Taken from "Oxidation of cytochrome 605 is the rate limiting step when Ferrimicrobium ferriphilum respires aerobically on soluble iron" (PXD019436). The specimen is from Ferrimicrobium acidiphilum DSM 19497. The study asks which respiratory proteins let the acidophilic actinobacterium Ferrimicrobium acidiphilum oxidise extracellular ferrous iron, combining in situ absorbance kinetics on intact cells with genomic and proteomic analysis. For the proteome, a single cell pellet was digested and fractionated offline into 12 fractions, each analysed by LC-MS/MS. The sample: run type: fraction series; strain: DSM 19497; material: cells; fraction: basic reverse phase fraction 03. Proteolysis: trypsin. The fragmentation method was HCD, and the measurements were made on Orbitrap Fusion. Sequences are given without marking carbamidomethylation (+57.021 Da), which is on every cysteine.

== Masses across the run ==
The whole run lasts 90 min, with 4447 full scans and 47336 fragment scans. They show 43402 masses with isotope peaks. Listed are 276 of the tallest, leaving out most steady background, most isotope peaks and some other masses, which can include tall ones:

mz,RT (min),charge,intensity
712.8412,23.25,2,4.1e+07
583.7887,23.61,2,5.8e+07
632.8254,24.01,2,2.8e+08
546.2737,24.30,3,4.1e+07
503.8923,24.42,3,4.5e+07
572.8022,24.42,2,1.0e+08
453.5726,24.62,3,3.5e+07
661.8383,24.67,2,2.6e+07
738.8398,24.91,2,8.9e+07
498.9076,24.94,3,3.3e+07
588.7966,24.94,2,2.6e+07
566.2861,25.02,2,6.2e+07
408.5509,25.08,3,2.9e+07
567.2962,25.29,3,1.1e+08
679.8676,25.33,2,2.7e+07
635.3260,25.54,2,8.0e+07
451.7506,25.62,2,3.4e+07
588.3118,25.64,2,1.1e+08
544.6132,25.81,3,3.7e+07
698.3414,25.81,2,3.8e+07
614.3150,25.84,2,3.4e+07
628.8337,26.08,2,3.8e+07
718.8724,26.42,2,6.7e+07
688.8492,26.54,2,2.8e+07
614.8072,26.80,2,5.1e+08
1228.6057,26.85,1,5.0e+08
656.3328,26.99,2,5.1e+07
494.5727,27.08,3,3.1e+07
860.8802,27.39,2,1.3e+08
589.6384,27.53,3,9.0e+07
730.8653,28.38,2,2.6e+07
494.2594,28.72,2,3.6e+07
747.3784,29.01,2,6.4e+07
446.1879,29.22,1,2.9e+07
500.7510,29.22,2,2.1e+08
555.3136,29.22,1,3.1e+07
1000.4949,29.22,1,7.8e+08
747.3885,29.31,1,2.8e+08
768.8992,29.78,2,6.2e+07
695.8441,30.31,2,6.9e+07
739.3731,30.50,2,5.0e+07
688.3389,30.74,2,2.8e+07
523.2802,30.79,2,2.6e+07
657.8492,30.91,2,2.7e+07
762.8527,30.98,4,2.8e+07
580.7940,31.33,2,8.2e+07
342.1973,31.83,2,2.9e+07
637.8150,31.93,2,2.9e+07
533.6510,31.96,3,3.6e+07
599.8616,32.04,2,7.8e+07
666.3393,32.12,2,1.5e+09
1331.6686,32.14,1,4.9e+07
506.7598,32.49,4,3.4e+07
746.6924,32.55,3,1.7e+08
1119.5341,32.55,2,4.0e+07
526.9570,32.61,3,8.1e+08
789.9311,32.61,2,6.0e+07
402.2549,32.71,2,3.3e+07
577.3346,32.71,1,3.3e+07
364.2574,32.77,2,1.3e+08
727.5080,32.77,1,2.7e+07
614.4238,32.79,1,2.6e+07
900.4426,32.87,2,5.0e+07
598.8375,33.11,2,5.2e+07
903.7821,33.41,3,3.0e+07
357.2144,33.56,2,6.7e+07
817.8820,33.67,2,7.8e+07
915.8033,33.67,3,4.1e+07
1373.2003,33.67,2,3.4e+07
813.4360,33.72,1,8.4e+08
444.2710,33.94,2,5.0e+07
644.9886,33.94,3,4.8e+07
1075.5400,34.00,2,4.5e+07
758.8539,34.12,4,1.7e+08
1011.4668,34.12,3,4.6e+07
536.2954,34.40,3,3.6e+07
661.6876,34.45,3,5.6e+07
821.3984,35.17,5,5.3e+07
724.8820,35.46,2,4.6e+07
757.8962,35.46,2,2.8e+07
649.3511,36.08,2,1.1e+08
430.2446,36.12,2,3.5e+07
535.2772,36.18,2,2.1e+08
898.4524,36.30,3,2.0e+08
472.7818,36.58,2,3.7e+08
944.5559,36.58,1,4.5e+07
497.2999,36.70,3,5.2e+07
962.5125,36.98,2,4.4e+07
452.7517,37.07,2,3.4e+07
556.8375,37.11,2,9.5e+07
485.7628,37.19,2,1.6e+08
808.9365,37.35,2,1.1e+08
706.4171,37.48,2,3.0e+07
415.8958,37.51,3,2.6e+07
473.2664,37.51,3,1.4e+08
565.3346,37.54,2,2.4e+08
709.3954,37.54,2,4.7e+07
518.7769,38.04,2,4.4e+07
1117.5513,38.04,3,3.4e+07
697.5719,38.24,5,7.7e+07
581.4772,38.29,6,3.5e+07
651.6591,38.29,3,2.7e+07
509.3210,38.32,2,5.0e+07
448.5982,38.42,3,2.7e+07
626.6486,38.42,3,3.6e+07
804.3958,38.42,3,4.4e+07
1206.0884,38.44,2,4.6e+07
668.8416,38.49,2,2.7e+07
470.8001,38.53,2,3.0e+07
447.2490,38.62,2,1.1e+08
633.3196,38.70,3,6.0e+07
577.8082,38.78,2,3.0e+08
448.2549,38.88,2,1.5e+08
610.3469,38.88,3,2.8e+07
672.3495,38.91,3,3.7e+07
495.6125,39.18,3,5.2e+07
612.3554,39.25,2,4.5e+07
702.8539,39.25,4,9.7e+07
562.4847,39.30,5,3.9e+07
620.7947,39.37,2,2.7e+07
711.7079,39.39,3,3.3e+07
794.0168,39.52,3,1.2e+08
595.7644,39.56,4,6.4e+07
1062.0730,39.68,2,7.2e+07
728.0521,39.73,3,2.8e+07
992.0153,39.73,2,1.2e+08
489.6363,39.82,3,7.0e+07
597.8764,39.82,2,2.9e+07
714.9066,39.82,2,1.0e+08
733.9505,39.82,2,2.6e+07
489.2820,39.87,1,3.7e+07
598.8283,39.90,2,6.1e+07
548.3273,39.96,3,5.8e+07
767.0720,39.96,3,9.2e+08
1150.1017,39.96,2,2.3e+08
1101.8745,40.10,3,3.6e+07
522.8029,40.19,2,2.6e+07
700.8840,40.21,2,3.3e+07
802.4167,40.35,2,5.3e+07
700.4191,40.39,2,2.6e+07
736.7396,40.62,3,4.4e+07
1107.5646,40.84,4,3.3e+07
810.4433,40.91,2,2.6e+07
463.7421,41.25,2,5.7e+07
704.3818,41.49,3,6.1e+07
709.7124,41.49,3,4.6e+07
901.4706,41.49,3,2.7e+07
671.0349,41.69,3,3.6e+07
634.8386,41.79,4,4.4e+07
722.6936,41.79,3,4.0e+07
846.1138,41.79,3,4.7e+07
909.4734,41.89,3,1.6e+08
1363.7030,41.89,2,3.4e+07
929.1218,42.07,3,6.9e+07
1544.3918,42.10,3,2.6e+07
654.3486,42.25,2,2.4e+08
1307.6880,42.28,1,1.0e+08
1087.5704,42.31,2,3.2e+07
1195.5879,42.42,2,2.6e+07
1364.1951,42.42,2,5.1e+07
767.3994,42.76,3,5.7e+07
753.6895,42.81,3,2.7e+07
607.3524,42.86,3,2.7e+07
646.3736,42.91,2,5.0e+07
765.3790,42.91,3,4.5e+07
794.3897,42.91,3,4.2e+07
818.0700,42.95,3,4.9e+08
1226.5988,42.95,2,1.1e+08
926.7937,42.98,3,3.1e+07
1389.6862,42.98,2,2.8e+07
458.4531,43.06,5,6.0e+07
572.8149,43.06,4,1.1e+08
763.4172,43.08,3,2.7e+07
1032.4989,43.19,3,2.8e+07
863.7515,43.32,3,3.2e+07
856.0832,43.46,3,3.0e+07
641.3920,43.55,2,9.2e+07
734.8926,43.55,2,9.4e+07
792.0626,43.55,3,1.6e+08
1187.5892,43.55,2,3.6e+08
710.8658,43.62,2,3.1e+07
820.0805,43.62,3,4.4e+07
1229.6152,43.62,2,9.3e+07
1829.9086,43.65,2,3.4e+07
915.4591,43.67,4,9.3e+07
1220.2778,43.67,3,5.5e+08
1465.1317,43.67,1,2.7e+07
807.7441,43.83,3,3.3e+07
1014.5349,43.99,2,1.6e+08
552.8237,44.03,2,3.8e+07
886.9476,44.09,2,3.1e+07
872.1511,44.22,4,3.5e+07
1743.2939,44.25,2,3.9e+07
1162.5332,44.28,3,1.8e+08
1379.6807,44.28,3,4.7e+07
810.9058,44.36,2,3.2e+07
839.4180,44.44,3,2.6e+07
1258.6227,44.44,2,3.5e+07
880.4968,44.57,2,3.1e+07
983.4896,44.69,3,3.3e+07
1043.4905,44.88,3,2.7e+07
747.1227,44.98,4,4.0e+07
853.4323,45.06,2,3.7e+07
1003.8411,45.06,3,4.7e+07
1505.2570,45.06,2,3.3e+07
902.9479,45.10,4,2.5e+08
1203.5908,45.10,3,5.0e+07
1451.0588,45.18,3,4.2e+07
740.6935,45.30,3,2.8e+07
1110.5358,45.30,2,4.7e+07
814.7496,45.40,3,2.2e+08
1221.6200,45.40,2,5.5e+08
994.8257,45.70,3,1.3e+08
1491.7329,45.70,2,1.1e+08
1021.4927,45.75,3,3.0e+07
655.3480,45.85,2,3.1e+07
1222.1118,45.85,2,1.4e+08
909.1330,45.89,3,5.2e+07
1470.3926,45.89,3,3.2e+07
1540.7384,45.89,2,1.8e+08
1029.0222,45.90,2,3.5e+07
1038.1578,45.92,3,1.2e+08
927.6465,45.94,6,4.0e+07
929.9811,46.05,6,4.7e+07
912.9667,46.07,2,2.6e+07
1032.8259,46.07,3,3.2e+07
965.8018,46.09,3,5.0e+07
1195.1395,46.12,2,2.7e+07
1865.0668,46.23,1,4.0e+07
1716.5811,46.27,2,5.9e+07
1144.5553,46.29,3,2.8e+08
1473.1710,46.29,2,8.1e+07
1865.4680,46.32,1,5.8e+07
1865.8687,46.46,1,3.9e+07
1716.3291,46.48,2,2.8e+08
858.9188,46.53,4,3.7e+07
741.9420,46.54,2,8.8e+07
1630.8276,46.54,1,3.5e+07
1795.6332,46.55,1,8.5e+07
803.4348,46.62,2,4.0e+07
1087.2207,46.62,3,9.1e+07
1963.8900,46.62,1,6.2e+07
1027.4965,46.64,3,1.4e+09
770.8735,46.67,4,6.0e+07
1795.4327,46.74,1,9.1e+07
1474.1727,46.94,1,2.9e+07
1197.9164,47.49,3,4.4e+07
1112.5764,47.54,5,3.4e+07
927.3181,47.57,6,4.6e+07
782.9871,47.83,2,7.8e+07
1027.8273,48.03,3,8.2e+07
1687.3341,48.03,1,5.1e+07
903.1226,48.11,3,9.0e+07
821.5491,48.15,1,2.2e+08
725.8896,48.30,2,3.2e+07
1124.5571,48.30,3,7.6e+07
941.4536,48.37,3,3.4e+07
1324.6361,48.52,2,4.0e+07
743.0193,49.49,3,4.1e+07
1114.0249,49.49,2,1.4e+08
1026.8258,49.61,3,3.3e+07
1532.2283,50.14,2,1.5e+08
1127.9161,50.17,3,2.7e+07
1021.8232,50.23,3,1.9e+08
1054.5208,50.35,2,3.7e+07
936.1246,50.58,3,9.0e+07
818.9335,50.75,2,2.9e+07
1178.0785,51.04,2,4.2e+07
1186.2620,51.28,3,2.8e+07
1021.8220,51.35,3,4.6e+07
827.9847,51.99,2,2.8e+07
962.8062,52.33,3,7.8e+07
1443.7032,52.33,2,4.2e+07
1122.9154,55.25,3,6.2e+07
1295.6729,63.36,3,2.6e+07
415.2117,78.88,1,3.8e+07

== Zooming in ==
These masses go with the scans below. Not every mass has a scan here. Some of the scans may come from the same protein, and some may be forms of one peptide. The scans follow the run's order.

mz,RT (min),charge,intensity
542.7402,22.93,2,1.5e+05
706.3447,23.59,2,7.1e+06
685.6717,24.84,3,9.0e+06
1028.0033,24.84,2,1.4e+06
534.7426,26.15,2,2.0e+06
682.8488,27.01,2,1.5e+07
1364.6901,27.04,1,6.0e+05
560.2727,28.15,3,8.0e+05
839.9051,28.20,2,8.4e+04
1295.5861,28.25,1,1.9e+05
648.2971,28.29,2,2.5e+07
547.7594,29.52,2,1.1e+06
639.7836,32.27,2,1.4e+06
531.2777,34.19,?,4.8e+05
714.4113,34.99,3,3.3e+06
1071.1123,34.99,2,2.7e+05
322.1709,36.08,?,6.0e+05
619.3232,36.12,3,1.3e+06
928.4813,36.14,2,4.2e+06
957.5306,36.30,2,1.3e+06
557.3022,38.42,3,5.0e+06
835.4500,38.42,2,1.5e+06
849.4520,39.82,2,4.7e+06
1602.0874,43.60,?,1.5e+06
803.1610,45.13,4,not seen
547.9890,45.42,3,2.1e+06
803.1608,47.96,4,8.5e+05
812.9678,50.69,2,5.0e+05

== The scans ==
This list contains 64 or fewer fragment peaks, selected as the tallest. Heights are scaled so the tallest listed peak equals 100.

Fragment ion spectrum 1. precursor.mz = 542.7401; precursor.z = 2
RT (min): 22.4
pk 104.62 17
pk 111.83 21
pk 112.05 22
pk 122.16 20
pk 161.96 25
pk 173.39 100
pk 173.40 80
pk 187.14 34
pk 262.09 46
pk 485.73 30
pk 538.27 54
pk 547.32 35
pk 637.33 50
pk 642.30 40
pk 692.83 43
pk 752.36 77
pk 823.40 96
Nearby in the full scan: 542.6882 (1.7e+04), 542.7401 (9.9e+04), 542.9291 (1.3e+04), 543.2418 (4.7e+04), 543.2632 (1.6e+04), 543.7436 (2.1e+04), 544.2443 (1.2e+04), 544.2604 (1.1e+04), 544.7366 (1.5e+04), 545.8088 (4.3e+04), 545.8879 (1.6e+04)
Fragment matches:
538.27 → y4
637.33 → y5
752.36 → y6
823.40 → y7
485.73 → y8^2
262.09 → b3
Best match: GGM[Oxidation]ADVYEAR, 0.99
From: non-specific serine/threonine protein kinase (pknB1, A0A0D8FTE6)

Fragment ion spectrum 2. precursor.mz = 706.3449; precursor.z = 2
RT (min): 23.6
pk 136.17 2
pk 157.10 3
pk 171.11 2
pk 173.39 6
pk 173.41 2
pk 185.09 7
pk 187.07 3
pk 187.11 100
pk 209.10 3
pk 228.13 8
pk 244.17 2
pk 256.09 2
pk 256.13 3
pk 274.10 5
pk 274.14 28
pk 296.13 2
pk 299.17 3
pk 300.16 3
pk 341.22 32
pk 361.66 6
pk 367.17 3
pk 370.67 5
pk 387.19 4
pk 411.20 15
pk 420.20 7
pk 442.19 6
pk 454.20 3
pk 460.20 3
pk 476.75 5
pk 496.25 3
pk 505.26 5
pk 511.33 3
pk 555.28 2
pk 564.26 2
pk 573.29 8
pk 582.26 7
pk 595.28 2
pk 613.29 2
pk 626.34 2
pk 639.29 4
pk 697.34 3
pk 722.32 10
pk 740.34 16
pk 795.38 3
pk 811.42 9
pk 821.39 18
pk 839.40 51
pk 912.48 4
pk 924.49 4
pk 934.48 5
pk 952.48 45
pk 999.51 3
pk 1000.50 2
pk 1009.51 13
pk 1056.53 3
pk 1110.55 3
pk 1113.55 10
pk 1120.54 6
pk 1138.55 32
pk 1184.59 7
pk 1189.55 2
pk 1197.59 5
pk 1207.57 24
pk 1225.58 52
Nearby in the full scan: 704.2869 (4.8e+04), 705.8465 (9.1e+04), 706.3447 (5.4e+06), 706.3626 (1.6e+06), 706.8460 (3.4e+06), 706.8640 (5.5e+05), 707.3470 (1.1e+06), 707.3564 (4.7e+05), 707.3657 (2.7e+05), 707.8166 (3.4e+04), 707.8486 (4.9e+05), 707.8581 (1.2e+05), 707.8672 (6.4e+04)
Fragment matches:
187.11 → y2
274.14 → y3
460.20 → y5
573.29 → y6
209.10 → b2
296.13 → b3
367.17 → b4
454.20 → b5
582.26 → b6
639.29 → b7
740.34 → b8
370.67 → b8^2
839.40 → b9
420.20 → b9^2
952.48 → b10
476.75 → b10^2
1009.51 → b11
505.26 → b11^2
1138.55 → b12
1225.58 → b13
613.29 → b13^2
256.13 → y3-18
442.19 → y5-18
555.28 → y6-18
564.26 → b6-18
722.32 → b8-18
361.66 → b8-18^2
821.39 → b9-18
411.20 → b9-18^2
934.48 → b10-18
496.25 → b11-18^2
1120.54 → b12-18
1207.57 → b13-18
924.49 → a10
1110.55 → a12
1197.59 → a13
697.34 → parent-18^2
157.10 → internal-SP-28
171.11 → internal-IG
185.09 → internal-SP
187.07 → internal-GE
256.09 → internal-GES-18
274.10 → internal-GES
300.16 → internal-IGE
387.19 → internal-IGES
Best match: HASASQGTVIGESPA, 0.99
From: non-specific serine/threonine protein kinase (pknB1, A0A0D8FTE6)

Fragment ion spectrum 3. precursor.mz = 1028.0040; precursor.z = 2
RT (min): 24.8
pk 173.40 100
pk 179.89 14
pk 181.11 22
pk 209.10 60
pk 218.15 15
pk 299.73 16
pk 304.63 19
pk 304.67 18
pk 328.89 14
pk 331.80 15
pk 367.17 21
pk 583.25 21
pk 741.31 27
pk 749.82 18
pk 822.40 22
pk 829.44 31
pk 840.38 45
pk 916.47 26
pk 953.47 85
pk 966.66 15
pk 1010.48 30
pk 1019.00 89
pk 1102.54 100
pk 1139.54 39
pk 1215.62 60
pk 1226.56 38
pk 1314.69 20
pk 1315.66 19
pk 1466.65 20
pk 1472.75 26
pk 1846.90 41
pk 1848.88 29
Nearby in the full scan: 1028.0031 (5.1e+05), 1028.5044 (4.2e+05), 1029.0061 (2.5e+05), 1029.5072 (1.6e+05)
Fragment matches:
218.15 → y2
829.44 → y9
916.47 → y10
1102.54 → y12
1215.62 → y13
1314.69 → y14
1472.75 → y16
1846.90 → y20
209.10 → b2
367.17 → b4
583.25 → b6
741.31 → b8
840.38 → b9
953.47 → b10
1010.48 → b11
1139.54 → b12
1226.56 → b13
181.11 → a2
1019.00 → parent-18^2
Best match: HASASQ[Deamidated]GTVIGESPAAGQ[Deamidated]SVAK, 0.85
From: non-specific serine/threonine protein kinase (pknB1, A0A0D8FTE6)

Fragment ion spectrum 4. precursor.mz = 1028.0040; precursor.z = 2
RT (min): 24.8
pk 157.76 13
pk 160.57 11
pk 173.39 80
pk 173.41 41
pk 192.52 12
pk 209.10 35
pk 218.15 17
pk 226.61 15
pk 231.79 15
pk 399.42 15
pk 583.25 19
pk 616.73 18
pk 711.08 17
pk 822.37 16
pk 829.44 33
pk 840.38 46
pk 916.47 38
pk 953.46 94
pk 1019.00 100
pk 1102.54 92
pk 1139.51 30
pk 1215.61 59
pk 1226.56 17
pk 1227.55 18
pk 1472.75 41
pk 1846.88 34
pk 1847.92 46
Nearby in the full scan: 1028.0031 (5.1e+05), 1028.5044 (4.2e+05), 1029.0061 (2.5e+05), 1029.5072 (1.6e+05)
Same precursor as scan 3 and at about the same time. The peaks in common include scan 3's b13, y2, y9, y10, y12, y13, y16 and y20.
Fragment matches:
218.15 → y2
829.44 → y9
916.47 → y10
1102.54 → y12
1215.61 → y13
1472.75 → y16
1846.88 → y20
209.10 → b2
583.25 → b6
840.38 → b9
953.46 → b10
1139.51 → b12
1226.56 → b13
822.37 → b9-18
1019.00 → parent-18^2
Best match: HASASQ[Deamidated]GTVIGESPAAGQ[Deamidated]SVAK, 0.85
From: non-specific serine/threonine protein kinase (pknB1, A0A0D8FTE6)

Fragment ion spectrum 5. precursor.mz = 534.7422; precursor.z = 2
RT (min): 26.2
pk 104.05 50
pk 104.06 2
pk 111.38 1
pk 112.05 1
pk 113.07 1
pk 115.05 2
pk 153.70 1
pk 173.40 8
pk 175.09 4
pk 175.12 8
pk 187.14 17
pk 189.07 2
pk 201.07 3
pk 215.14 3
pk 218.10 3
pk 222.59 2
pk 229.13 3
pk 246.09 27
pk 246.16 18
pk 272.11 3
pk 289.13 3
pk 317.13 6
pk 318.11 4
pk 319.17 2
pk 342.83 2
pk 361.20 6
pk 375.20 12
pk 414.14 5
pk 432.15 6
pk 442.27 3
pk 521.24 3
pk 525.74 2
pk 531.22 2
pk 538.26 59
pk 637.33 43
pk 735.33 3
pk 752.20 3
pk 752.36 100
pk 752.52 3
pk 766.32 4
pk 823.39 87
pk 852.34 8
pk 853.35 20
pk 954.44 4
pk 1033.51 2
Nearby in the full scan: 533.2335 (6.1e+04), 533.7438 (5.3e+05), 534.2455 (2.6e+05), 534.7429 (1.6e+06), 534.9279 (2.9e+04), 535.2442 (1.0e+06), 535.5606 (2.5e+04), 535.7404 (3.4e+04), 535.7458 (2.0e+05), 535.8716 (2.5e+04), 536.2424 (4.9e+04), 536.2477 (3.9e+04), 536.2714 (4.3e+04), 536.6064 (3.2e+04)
Compared with scan 1, this peptide measures about 16.00 Da lighter. Shared peaks include scan 1's y4, y5, y6 and y7. Shifted by that mass: scan 1's b3 to 246.09.
Fragment matches:
175.12 → y1
246.16 → y2
375.20 → y3
538.26 → y4
637.33 → y5
319.17 → y5^2
752.36 → y6
823.39 → y7
954.44 → y8
115.05 → b2
246.09 → b3
317.13 → b4
432.15 → b5
531.22 → b6
229.13 → y2-17
521.24 → y4-17
735.33 → y6-17
414.14 → b5-18
218.10 → a3
289.13 → a4
525.74 → parent-18^2
189.07 → internal-GM
318.11 → internal-MAD
104.05 → immonium M
Best match: GGMADVYEAR, 0.99
From: non-specific serine/threonine protein kinase (pknB1, A0A0D8FTE6)

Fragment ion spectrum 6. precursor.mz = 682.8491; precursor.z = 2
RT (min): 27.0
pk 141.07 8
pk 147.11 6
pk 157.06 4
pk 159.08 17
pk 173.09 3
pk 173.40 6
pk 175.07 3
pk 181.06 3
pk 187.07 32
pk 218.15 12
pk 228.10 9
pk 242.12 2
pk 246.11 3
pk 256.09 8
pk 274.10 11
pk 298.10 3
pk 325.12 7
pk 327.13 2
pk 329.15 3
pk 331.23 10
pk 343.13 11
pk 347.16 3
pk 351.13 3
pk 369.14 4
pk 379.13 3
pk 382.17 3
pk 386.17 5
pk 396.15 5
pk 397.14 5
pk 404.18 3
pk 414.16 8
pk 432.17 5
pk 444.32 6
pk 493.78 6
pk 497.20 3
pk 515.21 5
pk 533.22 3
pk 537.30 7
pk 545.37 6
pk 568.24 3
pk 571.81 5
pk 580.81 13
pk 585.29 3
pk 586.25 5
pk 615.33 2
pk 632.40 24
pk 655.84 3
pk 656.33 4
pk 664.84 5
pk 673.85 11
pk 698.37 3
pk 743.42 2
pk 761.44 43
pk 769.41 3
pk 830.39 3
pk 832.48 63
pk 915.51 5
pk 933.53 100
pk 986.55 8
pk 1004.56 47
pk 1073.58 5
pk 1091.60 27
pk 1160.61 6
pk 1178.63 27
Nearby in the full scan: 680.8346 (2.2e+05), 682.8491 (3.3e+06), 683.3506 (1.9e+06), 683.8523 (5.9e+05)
Fragment matches:
147.11 → y1
218.15 → y2
331.23 → y3
444.32 → y4
545.37 → y5
632.40 → y6
761.44 → y7
832.48 → y8
933.53 → y9
1004.56 → y10
1091.60 → y11
1178.63 → y12
187.07 → b2
274.10 → b3
432.17 → b5
533.22 → b6
743.42 → y7-18
915.51 → y9-18
986.55 → y10-18
493.78 → y10-18^2
1073.58 → y11-18
537.30 → y11-18^2
1160.61 → y12-18
580.81 → y12-18^2
256.09 → b3-18
343.13 → b4-18
414.16 → b5-18
515.21 → b6-18
586.25 → b7-18
159.08 → a2
246.11 → a3
404.18 → a5
673.85 → parent-18^2
157.06 → internal-SS-18
173.09 → internal-AT
175.07 → internal-SS
347.16 → internal-SSAT
Best match: GQ[Deamidated]SSATAESTLLAK, 0.98
From: non-specific serine/threonine protein kinase (pknB1, A0A0D8FTE6)

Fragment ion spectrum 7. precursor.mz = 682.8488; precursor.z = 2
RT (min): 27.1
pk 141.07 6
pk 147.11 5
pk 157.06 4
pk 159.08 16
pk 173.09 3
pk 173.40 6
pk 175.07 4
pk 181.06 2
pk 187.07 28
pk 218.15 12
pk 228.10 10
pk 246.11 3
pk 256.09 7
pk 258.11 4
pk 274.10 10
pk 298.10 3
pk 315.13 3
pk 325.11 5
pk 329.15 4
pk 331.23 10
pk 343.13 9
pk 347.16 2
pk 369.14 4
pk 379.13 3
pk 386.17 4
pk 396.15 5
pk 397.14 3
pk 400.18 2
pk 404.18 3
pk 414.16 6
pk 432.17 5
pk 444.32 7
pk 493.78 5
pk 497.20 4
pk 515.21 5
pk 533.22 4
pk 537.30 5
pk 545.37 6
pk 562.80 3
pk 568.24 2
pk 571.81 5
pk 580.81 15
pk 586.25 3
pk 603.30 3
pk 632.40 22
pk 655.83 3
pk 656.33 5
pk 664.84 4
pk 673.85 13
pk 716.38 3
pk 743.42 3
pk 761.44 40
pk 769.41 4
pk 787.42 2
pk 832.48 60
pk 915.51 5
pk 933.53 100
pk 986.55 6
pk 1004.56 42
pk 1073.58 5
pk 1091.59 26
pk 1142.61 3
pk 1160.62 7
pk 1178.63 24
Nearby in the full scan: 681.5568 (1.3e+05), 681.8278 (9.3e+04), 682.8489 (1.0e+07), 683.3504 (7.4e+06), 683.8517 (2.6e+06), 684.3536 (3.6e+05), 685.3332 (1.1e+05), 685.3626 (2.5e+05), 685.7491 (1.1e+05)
The same precursor as scan 6 and at about the same time. The peaks in common include scan 6's y5, y6, y7, y8, y9, y10, y11 and y12.
Fragment matches:
147.11 → y1
218.15 → y2
331.23 → y3
444.32 → y4
545.37 → y5
632.40 → y6
761.44 → y7
832.48 → y8
933.53 → y9
1004.56 → y10
1091.59 → y11
1178.63 → y12
187.07 → b2
274.10 → b3
432.17 → b5
533.22 → b6
743.42 → y7-18
915.51 → y9-18
986.55 → y10-18
493.78 → y10-18^2
1073.58 → y11-18
537.30 → y11-18^2
1160.62 → y12-18
580.81 → y12-18^2
256.09 → b3-18
343.13 → b4-18
414.16 → b5-18
515.21 → b6-18
586.25 → b7-18
159.08 → a2
246.11 → a3
404.18 → a5
673.85 → parent-18^2
157.06 → internal-SS-18
173.09 → internal-AT
175.07 → internal-SS
347.16 → internal-SSAT
Best match: GQ[Deamidated]SSATAESTLLAK, 0.98
From: non-specific serine/threonine protein kinase (pknB1, A0A0D8FTE6)

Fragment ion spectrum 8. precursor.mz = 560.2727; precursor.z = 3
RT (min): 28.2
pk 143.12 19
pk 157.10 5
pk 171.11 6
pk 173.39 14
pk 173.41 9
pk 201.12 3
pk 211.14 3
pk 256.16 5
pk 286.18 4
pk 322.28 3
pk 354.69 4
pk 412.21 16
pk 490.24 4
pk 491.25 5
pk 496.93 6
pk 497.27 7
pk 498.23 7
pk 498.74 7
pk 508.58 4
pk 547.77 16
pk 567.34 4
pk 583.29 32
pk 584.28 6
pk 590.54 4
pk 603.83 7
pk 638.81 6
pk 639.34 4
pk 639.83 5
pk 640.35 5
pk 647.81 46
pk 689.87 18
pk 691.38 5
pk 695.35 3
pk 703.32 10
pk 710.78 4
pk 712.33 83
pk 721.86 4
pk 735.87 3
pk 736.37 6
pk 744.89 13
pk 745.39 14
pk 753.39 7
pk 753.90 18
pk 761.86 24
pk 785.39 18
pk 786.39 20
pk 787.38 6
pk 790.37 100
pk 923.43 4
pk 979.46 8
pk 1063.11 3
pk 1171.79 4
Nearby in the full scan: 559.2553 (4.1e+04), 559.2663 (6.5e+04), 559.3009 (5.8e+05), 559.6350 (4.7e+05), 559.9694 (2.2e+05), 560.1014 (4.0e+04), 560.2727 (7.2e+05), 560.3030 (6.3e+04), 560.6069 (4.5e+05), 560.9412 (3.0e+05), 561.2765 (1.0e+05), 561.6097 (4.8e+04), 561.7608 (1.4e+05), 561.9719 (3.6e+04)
Fragment matches:
354.69 → y5^2
412.21 → y6^2
498.23 → y8^2
547.77 → y9^2
583.29 → y10^2
647.81 → y11^2
712.33 → y12^2
761.86 → y13^2
790.37 → y14^2
157.10 → b2
256.16 → b3
638.81 → y11-18^2
703.32 → y12-18^2
143.12 → internal-AV-28
171.11 → internal-AV
Best match: VGVEEAVGDDREFTR, 0.99
From: Cell wall synthesis protein Wag31 (divIVA, A0A0D8FTM7)

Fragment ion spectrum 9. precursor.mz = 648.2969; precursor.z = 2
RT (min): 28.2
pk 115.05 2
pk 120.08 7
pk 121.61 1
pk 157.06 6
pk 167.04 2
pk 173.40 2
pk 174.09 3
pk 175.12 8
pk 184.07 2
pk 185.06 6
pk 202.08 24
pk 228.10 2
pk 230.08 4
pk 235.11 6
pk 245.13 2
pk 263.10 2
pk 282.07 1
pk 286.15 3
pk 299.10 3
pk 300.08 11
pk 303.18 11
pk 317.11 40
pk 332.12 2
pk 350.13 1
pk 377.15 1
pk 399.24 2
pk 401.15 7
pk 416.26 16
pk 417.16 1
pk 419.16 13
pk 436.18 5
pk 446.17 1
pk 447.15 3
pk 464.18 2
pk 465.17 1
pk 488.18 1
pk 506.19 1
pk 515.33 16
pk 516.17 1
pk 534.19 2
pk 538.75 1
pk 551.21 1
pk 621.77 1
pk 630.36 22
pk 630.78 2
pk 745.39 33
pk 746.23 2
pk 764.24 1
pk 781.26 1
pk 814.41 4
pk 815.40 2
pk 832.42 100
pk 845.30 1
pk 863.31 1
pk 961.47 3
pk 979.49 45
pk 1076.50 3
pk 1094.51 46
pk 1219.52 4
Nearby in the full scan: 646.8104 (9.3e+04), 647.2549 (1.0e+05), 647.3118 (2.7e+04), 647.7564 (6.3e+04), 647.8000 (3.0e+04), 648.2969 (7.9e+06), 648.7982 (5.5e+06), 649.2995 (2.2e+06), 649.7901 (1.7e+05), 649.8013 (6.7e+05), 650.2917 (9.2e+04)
Fragment matches:
175.12 → y1
303.18 → y2
416.26 → y3
515.33 → y4
630.36 → y5
745.39 → y6
832.42 → y7
979.49 → y8
1094.51 → y9
202.08 → b2
317.11 → b3
464.18 → b4
551.21 → b5
781.26 → b7
286.15 → y2-17
399.24 → y3-17
814.41 → y7-18
961.47 → y8-18
1076.50 → y9-18
538.75 → y9-18^2
184.07 → b2-18
185.06 → b2-17
299.10 → b3-18
300.08 → b3-17
446.17 → b4-18
447.15 → b4-17
534.19 → b5-17
764.24 → b7-17
863.31 → b8-17
174.09 → a2
436.18 → a4
230.08 → internal-ND
235.11 → internal-FS
263.10 → internal-DF
332.12 → internal-DFS-18
350.13 → internal-DFS
377.15 → internal-NDF
417.16 → internal-SDDV
120.08 → immonium F
Best match: SNDFSDDVIQR, 0.99
From: Cell wall synthesis protein Wag31 (divIVA, A0A0D8FTM7)

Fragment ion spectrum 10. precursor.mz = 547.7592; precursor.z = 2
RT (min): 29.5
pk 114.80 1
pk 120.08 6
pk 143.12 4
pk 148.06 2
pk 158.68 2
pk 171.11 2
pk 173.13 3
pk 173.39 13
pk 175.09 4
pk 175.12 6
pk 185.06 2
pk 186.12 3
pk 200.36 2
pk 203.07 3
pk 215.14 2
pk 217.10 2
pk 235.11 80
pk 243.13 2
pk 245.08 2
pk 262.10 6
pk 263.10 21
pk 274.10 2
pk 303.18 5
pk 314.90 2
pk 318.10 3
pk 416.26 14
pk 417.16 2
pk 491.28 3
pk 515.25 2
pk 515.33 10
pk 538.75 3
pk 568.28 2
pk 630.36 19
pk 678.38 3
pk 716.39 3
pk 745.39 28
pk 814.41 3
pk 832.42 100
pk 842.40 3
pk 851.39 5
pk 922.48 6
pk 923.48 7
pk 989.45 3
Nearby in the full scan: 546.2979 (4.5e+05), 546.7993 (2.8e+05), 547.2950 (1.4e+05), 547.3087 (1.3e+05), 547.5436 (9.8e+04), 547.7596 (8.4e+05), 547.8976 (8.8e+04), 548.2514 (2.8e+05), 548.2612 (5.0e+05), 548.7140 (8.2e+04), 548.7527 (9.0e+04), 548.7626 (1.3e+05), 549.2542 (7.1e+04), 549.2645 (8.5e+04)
Against scan 9, the neutral mass is about 201.08 Da lighter. The peaks in common include scan 9's y1, y2, y3, y4, y5, y6 and y7. Moved by the same mass: that scan's b4 to 263.10 (b2 here).
Fragment matches:
175.12 → y1
303.18 → y2
416.26 → y3
515.33 → y4
630.36 → y5
745.39 → y6
832.42 → y7
263.10 → b2
814.41 → y7-18
235.11 → a2
538.75 → parent-18^2
185.06 → internal-SD-18
203.07 → internal-SD
318.10 → internal-SDD
120.08 → immonium F
Best match: DFSDDVIQR, 0.99
From: Cell wall synthesis protein Wag31 (divIVA, A0A0D8FTM7)

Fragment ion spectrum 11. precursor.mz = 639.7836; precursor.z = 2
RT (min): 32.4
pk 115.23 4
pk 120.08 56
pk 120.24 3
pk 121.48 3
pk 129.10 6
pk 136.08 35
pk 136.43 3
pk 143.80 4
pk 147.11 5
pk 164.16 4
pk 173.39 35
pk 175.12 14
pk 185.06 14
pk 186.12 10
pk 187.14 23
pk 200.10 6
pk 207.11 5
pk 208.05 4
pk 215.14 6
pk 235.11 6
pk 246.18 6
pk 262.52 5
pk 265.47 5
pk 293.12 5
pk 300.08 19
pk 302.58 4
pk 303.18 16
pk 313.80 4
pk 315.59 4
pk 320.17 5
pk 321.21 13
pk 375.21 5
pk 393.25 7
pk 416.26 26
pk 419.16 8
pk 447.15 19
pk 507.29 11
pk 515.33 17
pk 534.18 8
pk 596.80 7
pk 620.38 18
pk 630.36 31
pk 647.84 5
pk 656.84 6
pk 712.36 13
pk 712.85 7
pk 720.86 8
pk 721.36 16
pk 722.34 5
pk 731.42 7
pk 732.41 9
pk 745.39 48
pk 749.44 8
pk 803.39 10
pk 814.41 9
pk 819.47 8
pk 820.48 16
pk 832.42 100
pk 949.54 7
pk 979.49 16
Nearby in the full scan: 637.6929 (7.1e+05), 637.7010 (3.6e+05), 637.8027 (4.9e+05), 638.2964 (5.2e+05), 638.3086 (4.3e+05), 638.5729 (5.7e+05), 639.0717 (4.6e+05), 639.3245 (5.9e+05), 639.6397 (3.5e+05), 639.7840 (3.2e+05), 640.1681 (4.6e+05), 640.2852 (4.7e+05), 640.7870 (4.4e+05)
Relative to scan 9, the neutral mass is about 17.03 Da lighter. Shared peaks include that scan's y1, y2, y3, y4, y5, y6, y7 and y8. Moved by the same mass: scan 9's b2 to 185.06, b3 to 300.08, b4 to 447.15, b5 to 534.18.
Fragment matches:
175.12 → y1
303.18 → y2
416.26 → y3
515.33 → y4
630.36 → y5
745.39 → y6
832.42 → y7
979.49 → y8
185.06 → b2
300.08 → b3
447.15 → b4
534.18 → b5
814.41 → y7-18
419.16 → a4
207.11 → internal-FS-28
235.11 → internal-FS
120.08 → immonium F
Best match: SN[Ammonia-loss]DFSDDVIQR, 0.75
From: Cell wall synthesis protein Wag31 (divIVA, A0A0D8FTM7), if the peptide is right

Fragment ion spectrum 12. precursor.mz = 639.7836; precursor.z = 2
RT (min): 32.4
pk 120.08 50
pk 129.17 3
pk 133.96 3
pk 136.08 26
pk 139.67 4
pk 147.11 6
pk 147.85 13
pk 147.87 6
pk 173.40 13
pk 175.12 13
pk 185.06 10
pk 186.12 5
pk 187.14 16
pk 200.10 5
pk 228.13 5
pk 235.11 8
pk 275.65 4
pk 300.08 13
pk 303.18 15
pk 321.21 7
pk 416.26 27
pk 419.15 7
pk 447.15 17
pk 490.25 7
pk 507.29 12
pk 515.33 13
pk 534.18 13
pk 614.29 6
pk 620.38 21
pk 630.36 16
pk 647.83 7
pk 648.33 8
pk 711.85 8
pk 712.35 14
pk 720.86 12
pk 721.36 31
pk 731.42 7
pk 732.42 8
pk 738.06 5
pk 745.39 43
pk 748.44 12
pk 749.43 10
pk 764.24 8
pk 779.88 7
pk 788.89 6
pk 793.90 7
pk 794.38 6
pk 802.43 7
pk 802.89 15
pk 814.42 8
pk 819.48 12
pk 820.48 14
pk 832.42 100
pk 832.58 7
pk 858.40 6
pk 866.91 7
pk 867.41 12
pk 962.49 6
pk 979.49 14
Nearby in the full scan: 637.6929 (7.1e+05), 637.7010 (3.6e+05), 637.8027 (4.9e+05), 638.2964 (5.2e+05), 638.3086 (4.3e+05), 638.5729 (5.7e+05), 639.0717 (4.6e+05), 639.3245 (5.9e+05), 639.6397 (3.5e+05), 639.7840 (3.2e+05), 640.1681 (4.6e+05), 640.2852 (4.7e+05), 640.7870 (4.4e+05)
Against scan 9, this peptide measures about 17.03 Da lighter. Recurring here: scan 9's y1, y2, y3, y4, y5, y6, y7 and y8. Shifted by that mass: that scan's b2 to 185.06, b3 to 300.08, b4 to 447.15, b5 to 534.18, b7 to 764.24.
Fragment matches:
175.12 → y1
303.18 → y2
416.26 → y3
515.33 → y4
630.36 → y5
745.39 → y6
832.42 → y7
979.49 → y8
490.25 → y8^2
185.06 → b2
300.08 → b3
447.15 → b4
534.18 → b5
764.24 → b7
814.42 → y7-18
419.15 → a4
235.11 → internal-FS
120.08 → immonium F
Best match: SN[Ammonia-loss]DFSDDVIQR, 0.70
From: Cell wall synthesis protein Wag31 (divIVA, A0A0D8FTM7), if the peptide is right

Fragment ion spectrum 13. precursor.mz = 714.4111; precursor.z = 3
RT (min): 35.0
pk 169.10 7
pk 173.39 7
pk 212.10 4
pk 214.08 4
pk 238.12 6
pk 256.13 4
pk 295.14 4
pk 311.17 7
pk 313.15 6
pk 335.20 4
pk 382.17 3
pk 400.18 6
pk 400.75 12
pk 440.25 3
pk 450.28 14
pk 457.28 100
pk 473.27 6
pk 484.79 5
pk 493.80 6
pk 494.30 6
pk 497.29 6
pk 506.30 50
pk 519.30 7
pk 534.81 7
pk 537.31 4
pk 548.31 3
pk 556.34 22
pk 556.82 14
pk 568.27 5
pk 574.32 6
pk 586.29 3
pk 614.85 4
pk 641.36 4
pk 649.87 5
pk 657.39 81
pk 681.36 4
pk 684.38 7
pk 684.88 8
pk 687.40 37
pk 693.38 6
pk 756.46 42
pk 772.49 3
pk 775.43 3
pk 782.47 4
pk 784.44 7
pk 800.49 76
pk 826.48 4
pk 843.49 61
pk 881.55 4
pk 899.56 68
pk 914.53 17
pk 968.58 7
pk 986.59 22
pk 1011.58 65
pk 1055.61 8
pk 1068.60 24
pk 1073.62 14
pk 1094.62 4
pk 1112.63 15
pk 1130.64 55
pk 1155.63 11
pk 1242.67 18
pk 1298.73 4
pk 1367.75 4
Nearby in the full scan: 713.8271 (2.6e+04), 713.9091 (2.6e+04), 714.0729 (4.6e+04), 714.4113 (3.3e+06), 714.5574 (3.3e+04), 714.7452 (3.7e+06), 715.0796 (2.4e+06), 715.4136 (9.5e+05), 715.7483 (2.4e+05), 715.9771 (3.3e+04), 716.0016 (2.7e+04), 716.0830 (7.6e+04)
Fragment matches:
457.28 → y4
556.34 → y5
657.39 → y6
756.46 → y7
843.49 → y8
914.53 → y9
1011.58 → y10
506.30 → y10^2
1068.60 → y11
534.81 → y11^2
1155.63 → y12
1242.67 → y13
473.27 → b5
574.32 → b6
687.40 → b7
800.49 → b8
400.75 → b8^2
899.56 → b9
450.28 → b9^2
986.59 → b10
493.80 → b10^2
1073.62 → b11
1130.64 → b12
1298.73 → b14
649.87 → b14^2
693.38 → b15^2
440.25 → y4-17
497.29 → y10-18^2
169.10 → b2-17
256.13 → b3-17
335.20 → b7-18^2
782.47 → b8-18
881.55 → b9-18
968.58 → b10-18
484.79 → b10-18^2
1055.61 → b11-18
1112.63 → b12-18
556.82 → b12-18^2
1367.75 → b15-18
684.38 → b15-18^2
772.49 → a8
212.10 → internal-PN
311.17 → internal-VPN
313.15 → internal-SGPA
494.30 → b10^2 isotope
684.88 → b15-18^2 isotope
Best match: KGSTVTLLVSSGPASVTVPNVK, 0.99
From: non-specific serine/threonine protein kinase (pknB1, A0A0D8FTE6)

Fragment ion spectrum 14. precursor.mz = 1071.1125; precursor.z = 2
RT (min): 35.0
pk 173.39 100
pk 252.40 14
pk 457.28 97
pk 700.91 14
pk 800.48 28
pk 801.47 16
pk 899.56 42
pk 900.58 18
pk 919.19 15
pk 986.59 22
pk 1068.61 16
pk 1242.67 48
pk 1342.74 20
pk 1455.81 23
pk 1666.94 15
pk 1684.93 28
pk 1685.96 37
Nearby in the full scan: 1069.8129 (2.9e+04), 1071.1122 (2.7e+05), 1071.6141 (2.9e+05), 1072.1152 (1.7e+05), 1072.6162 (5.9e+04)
Same neutral mass as scan 13, in a different charge state and at about the same time. Recurring here: scan 13's b8, b9, b10, y4, y11 and y13.
Fragment matches:
457.28 → y4
1068.61 → y11
1242.67 → y13
800.48 → b8
899.56 → b9
986.59 → b10
1666.94 → b18-18
Best match: KGSTVTLLVSSGPASVTVPNVK, 0.60
From: non-specific serine/threonine protein kinase (pknB1, A0A0D8FTE6), if the peptide is right

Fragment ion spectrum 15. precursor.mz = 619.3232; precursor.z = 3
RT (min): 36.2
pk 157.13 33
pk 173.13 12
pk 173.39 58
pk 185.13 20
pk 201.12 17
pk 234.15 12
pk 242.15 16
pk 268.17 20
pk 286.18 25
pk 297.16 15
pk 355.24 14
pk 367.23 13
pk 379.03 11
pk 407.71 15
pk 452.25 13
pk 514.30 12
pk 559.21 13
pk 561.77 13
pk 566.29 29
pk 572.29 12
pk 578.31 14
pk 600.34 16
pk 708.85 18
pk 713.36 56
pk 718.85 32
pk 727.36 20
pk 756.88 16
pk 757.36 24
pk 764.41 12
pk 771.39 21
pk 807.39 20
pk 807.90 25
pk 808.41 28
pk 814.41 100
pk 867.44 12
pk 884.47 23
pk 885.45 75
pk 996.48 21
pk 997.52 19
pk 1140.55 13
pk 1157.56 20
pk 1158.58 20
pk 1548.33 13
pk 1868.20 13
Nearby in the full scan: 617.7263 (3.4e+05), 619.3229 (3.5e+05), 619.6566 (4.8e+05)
Fragment matches:
234.15 → y2
452.25 → y4
566.29 → y5
713.36 → y6
814.41 → y7
407.71 → y7^2
885.45 → y8
1157.56 → y11
185.13 → b2
286.18 → b3
600.34 → b6
867.44 → y8-18
996.48 → y9-17
1140.55 → y11-17
727.36 → y14-18^2
268.17 → b3-18
367.23 → b4-18
157.13 → a2
173.13 → internal-TV-28
201.12 → internal-TV
Best match: ALTVQSVGSQATFNAFSK, 0.99
From: Foldase protein PrsA (prsA, A0A0D8FUV8)

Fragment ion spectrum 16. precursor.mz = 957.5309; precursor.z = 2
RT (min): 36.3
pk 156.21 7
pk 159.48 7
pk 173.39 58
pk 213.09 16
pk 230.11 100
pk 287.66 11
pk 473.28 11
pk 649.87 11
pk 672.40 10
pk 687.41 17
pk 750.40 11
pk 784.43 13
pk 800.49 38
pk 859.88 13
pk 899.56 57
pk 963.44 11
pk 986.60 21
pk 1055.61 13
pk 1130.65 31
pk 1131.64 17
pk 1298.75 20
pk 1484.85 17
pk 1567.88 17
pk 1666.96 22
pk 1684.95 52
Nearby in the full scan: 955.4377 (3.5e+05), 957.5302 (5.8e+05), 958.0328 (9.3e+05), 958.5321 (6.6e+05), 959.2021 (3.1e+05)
Against scan 13, this peptide measures about 227.16 Da lighter. The peaks in common include scan 13's b5, b7, b8, b9, b10, b12, b14 and b14^2. Shifted by that mass: scan 13's y4 to 230.11 (y2 here), y10 to 784.43 (y8 here).
Fragment matches:
230.11 → y2
784.43 → y8
473.28 → b5
687.41 → b7
800.49 → b8
899.56 → b9
986.60 → b10
1130.65 → b12
1298.75 → b14
649.87 → b14^2
1484.85 → b16
1684.95 → b18
213.09 → y2-17
1055.61 → b11-18
1567.88 → b17-18
1666.96 → b18-18
Best match: KGSTVTLLVSSGPASVTVPN, 0.90
From: non-specific serine/threonine protein kinase (pknB1, A0A0D8FTE6)

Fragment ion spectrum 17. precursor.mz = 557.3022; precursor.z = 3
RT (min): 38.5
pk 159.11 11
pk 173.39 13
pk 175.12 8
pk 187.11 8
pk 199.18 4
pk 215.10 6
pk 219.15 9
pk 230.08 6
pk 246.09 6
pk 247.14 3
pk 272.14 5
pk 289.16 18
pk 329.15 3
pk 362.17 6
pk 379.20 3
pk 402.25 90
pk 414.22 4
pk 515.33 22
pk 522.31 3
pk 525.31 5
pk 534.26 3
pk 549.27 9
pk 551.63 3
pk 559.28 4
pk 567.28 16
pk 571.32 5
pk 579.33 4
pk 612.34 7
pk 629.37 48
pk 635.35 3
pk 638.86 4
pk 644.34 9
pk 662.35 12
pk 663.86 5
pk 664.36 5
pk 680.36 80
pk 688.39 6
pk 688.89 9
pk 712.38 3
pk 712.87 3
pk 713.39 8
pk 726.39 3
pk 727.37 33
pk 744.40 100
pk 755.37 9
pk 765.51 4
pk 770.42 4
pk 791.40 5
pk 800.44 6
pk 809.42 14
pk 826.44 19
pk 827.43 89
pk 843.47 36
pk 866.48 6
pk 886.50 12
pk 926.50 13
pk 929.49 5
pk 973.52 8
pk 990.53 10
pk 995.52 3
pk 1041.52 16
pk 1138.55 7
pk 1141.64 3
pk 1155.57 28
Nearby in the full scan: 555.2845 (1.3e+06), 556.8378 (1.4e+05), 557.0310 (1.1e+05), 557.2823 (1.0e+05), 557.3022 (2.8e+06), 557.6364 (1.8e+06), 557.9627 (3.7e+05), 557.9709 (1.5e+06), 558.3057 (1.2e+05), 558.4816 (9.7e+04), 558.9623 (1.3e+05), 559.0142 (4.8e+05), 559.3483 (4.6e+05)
Fragment matches:
175.12 → y1
289.16 → y2
402.25 → y3
515.33 → y4
629.37 → y5
744.40 → y6
843.47 → y7
990.53 → y8
379.20 → b3
567.28 → b5
680.36 → b6
827.43 → b7
926.50 → b8
1041.52 → b9
1155.57 → b10
272.14 → y2-17
612.34 → y5-17
726.39 → y6-18
727.37 → y6-17
826.44 → y7-17
973.52 → y8-17
362.17 → b3-17
549.27 → b5-18
662.35 → b6-18
809.42 → b7-18
1138.55 → b10-17
551.63 → parent-17^3
187.11 → internal-VD-28
215.10 → internal-VD
219.15 → internal-FV-28
230.08 → internal-DN
247.14 → internal-FV
329.15 → internal-VDN
Best match: KSYSTLFVDNILNR, 0.99
From: Foldase protein PrsA (prsA, A0A0D8FUV8)

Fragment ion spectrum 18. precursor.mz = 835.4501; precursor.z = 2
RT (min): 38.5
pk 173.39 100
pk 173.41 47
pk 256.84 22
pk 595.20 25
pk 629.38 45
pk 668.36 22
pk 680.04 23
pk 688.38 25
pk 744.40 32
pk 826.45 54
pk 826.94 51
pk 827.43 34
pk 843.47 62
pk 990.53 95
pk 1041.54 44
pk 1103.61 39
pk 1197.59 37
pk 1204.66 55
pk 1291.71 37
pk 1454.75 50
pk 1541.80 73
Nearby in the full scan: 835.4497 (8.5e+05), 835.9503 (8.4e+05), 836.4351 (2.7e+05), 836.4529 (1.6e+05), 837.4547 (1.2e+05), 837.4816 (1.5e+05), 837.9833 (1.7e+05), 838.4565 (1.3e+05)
The same neutral mass as scan 17, in a different charge state and at about the same time. The peaks in common include scan 17's b7, b9, y5, y6, y7 and y8.
Fragment matches:
629.38 → y5
744.40 → y6
843.47 → y7
990.53 → y8
1103.61 → y9
1204.66 → y10
1291.71 → y11
1454.75 → y12
1541.80 → y13
827.43 → b7
1041.54 → b9
826.45 → parent-18^2
826.94 → parent-17^2
Best match: KSYSTLFVDNILNR, 0.99
From: Foldase protein PrsA (prsA, A0A0D8FUV8)

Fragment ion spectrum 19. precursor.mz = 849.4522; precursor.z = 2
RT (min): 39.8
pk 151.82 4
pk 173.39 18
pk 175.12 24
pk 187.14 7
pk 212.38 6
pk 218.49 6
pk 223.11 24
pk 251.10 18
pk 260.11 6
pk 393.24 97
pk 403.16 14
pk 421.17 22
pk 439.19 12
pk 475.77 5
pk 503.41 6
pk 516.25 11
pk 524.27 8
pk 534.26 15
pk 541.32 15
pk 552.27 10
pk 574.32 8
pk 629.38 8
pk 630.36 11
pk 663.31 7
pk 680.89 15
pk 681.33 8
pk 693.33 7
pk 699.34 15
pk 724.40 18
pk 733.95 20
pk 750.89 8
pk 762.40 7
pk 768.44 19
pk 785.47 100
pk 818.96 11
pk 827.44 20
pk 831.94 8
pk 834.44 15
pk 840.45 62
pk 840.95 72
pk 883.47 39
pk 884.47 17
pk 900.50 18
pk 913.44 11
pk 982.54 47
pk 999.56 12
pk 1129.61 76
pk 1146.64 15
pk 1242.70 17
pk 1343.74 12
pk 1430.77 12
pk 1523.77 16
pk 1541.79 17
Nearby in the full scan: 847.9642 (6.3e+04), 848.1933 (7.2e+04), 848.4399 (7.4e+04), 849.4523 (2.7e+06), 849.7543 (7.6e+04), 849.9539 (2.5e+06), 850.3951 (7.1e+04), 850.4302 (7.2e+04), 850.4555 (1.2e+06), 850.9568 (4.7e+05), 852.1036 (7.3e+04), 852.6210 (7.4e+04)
Fragment matches:
175.12 → y1
785.47 → y6
900.50 → y7
999.56 → y8
1146.64 → y9
630.36 → y10^2
680.89 → y11^2
724.40 → y12^2
251.10 → b2
439.19 → b4
552.27 → b5
699.34 → b6
913.44 → b8
1523.77 → b13
762.40 → b13^2
541.32 → y4-17
768.44 → y6-17
883.47 → y7-17
982.54 → y8-17
1129.61 → y9-17
1242.70 → y10-17
1343.74 → y11-17
1430.77 → y12-17
421.17 → b4-18
534.26 → b5-18
681.33 → b6-18
223.11 → a2
524.27 → a5
840.45 → parent-18^2
840.95 → parent-17^2
Best match: SYSTLFVDNILNRR, 0.99
From: Foldase protein PrsA (prsA, A0A0D8FUV8)

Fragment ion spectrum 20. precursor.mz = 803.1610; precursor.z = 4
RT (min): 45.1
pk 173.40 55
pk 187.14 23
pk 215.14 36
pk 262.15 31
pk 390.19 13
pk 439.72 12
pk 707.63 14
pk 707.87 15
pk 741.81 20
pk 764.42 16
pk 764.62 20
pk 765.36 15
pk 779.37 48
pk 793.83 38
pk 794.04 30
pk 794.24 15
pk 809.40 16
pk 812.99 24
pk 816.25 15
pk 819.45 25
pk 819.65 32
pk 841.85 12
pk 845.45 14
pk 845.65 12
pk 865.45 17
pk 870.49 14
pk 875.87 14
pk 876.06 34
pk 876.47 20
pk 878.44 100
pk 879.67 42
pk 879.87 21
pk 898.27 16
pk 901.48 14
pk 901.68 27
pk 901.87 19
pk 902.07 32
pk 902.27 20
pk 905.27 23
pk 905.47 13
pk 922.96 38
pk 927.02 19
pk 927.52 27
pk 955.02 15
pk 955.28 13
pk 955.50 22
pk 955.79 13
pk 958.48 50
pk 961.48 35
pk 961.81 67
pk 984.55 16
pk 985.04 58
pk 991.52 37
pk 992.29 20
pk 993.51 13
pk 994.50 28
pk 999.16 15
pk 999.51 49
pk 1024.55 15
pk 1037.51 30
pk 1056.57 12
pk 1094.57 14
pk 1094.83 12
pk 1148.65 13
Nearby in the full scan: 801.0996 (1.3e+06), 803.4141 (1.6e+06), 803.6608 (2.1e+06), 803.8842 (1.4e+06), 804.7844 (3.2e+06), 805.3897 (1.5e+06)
Fragment matches:
1148.65 → y11
865.45 → y16^2
922.96 → y17^2
958.48 → y18^2
1037.51 → y20^2
961.48 → y27^3
999.16 → y28^3
215.14 → b2
876.47 → b8-18
187.14 → a2
961.81 → y27^3 isotope
Best match: TLIPFHNAELSAAN[Deamidated]DELSHGSALLNSFLAR, 0.60
From: Foldase protein PrsA (prsA, A0A0D8FUV8), if the peptide is right

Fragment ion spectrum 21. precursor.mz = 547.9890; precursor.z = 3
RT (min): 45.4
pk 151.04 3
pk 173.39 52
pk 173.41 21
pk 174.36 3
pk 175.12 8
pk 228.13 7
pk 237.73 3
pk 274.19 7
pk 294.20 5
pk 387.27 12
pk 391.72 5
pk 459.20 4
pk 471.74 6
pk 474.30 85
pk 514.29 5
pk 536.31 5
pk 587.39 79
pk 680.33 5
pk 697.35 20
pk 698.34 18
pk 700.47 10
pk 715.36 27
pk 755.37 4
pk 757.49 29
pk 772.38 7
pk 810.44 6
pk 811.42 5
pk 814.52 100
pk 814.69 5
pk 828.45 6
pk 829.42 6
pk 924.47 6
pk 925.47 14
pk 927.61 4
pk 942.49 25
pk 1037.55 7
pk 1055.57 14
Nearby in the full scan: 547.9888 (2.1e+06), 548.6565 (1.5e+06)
Fragment matches:
175.12 → y1
274.19 → y2
387.27 → y3
474.30 → y4
587.39 → y5
294.20 → y5^2
700.47 → y6
757.49 → y7
814.52 → y8
927.61 → y9
715.36 → b6
828.45 → b7
942.49 → b9
471.74 → b9^2
1055.57 → b10
697.35 → b6-18
698.34 → b6-17
810.44 → b7-18
811.42 → b7-17
924.47 → b9-18
925.47 → b9-17
1037.55 → b10-18
228.13 → internal-IGG
Best match: QKITDEIGGLLSLVR, 0.99
From: Cell wall synthesis protein Wag31 (divIVA, A0A0D8FTM7)

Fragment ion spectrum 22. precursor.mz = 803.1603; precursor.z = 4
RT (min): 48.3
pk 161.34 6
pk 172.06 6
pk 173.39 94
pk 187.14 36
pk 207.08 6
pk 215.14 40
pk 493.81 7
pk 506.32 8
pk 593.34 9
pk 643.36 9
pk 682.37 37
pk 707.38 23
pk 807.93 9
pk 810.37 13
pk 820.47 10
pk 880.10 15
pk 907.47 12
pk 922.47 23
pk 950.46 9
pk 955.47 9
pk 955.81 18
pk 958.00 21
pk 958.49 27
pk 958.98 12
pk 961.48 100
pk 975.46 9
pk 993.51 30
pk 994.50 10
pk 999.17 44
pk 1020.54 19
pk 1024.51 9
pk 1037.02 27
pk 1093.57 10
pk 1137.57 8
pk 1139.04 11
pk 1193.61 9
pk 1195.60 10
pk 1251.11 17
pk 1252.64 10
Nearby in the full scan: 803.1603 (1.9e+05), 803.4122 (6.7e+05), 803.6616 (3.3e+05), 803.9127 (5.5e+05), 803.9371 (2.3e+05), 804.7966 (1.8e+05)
Fragment matches:
593.34 → y5
707.38 → y6
820.47 → y7
643.36 → y12^2
807.93 → y15^2
922.47 → y17^2
958.00 → y18^2
993.51 → y19^2
1037.02 → y20^2
1093.57 → y21^2
1193.61 → y23^2
1251.11 → y24^2
880.10 → y25^3
961.48 → y27^3
999.17 → y28^3
215.14 → b2
1024.51 → b9
1139.04 → b22^2
1195.60 → b23^2
187.14 → a2
958.49 → y18^2 isotope
Best match: TLIPFHN[Deamidated]AELSAANDELSHGSALLNSFLAR, 0.90
From: Foldase protein PrsA (prsA, A0A0D8FUV8)

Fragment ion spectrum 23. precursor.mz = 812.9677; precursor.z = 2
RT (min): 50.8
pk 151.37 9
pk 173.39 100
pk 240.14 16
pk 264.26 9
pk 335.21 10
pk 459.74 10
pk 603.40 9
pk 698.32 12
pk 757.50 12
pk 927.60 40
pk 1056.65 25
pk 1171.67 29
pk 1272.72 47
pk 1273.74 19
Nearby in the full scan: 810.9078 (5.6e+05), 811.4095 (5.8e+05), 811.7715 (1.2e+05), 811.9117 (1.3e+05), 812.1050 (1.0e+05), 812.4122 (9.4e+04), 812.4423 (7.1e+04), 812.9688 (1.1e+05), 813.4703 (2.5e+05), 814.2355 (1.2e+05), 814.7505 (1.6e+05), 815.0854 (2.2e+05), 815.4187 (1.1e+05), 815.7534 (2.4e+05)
Fragment matches:
757.50 → y7
927.60 → y9
1056.65 → y10
1171.67 → y11
1272.72 → y12
240.14 → b2
Best match: [Gln->pyro-Glu]-QKITDEIGGLLSLVR, 0.90
From: Cell wall synthesis protein Wag31 (divIVA, A0A0D8FTM7)

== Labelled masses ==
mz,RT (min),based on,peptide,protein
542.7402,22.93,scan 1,GGM[Oxidation]ADVYEAR,pknB1
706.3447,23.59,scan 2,HASASQGTVIGESPA,pknB1
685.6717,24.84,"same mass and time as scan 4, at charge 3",HASASQ[Deamidated]GTVIGESPAAGQ[Deamidated]SVAK,pknB1
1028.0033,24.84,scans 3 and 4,HASASQ[Deamidated]GTVIGESPAAGQ[Deamidated]SVAK,pknB1
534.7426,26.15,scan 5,GGMADVYEAR,pknB1
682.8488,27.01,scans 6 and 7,GQ[Deamidated]SSATAESTLLAK,pknB1
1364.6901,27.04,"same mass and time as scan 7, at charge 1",GQ[Deamidated]SSATAESTLLAK,pknB1
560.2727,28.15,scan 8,VGVEEAVGDDREFTR,divIVA
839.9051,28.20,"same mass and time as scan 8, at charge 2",VGVEEAVGDDREFTR,divIVA
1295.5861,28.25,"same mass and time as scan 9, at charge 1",SNDFSDDVIQR,divIVA
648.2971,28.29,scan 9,SNDFSDDVIQR,divIVA
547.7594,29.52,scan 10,DFSDDVIQR,divIVA
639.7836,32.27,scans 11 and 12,SN[Ammonia-loss]DFSDDVIQR (uncertain),"divIVA, if the peptide is right"
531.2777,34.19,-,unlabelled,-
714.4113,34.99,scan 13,KGSTVTLLVSSGPASVTVPNVK,pknB1
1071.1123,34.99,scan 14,KGSTVTLLVSSGPASVTVPNVK (uncertain),"pknB1, if the peptide is right"
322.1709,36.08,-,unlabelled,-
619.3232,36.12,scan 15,ALTVQSVGSQATFNAFSK,prsA
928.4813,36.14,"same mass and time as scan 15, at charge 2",ALTVQSVGSQATFNAFSK,prsA
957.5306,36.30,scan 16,KGSTVTLLVSSGPASVTVPN,pknB1
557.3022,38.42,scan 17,KSYSTLFVDNILNR,prsA
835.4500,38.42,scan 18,KSYSTLFVDNILNR,prsA
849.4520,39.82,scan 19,SYSTLFVDNILNRR,prsA
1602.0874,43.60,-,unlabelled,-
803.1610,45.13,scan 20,TLIPFHNAELSAAN[Deamidated]DELSHGSALLNSFLAR (uncertain),"prsA, if the peptide is right"
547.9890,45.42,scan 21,QKITDEIGGLLSLVR,divIVA
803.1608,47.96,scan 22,TLIPFHN[Deamidated]AELSAANDELSHGSALLNSFLAR,prsA
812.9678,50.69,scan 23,[Gln->pyro-Glu]-QKITDEIGGLLSLVR,divIVA

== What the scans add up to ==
- Scans 1, 2, 3, 4, 5, 6, 7, 13 and 16: 6 peptides of non-specific serine/threonine protein kinase (pknB1, A0A0D8FTE6). These scans cover residues 23-32, 424-459 and 469-490 of its 660 residues. Scan 14 may belong here too.
- Scans 8, 9, 10, 21 and 23: 4 peptides of Cell wall synthesis protein Wag31 (divIVA, A0A0D8FTM7). These scans cover residues 68-78, 161-175 and 197-211 of its 277 residues. Scans 11 and 12 may belong here too.
- Scans 15, 17, 18, 19 and 22: 4 peptides of Foldase protein PrsA (prsA, A0A0D8FUV8). These scans cover residues 69-83, 110-127 and 264-293 of its 339 residues. Scan 20 may belong here too.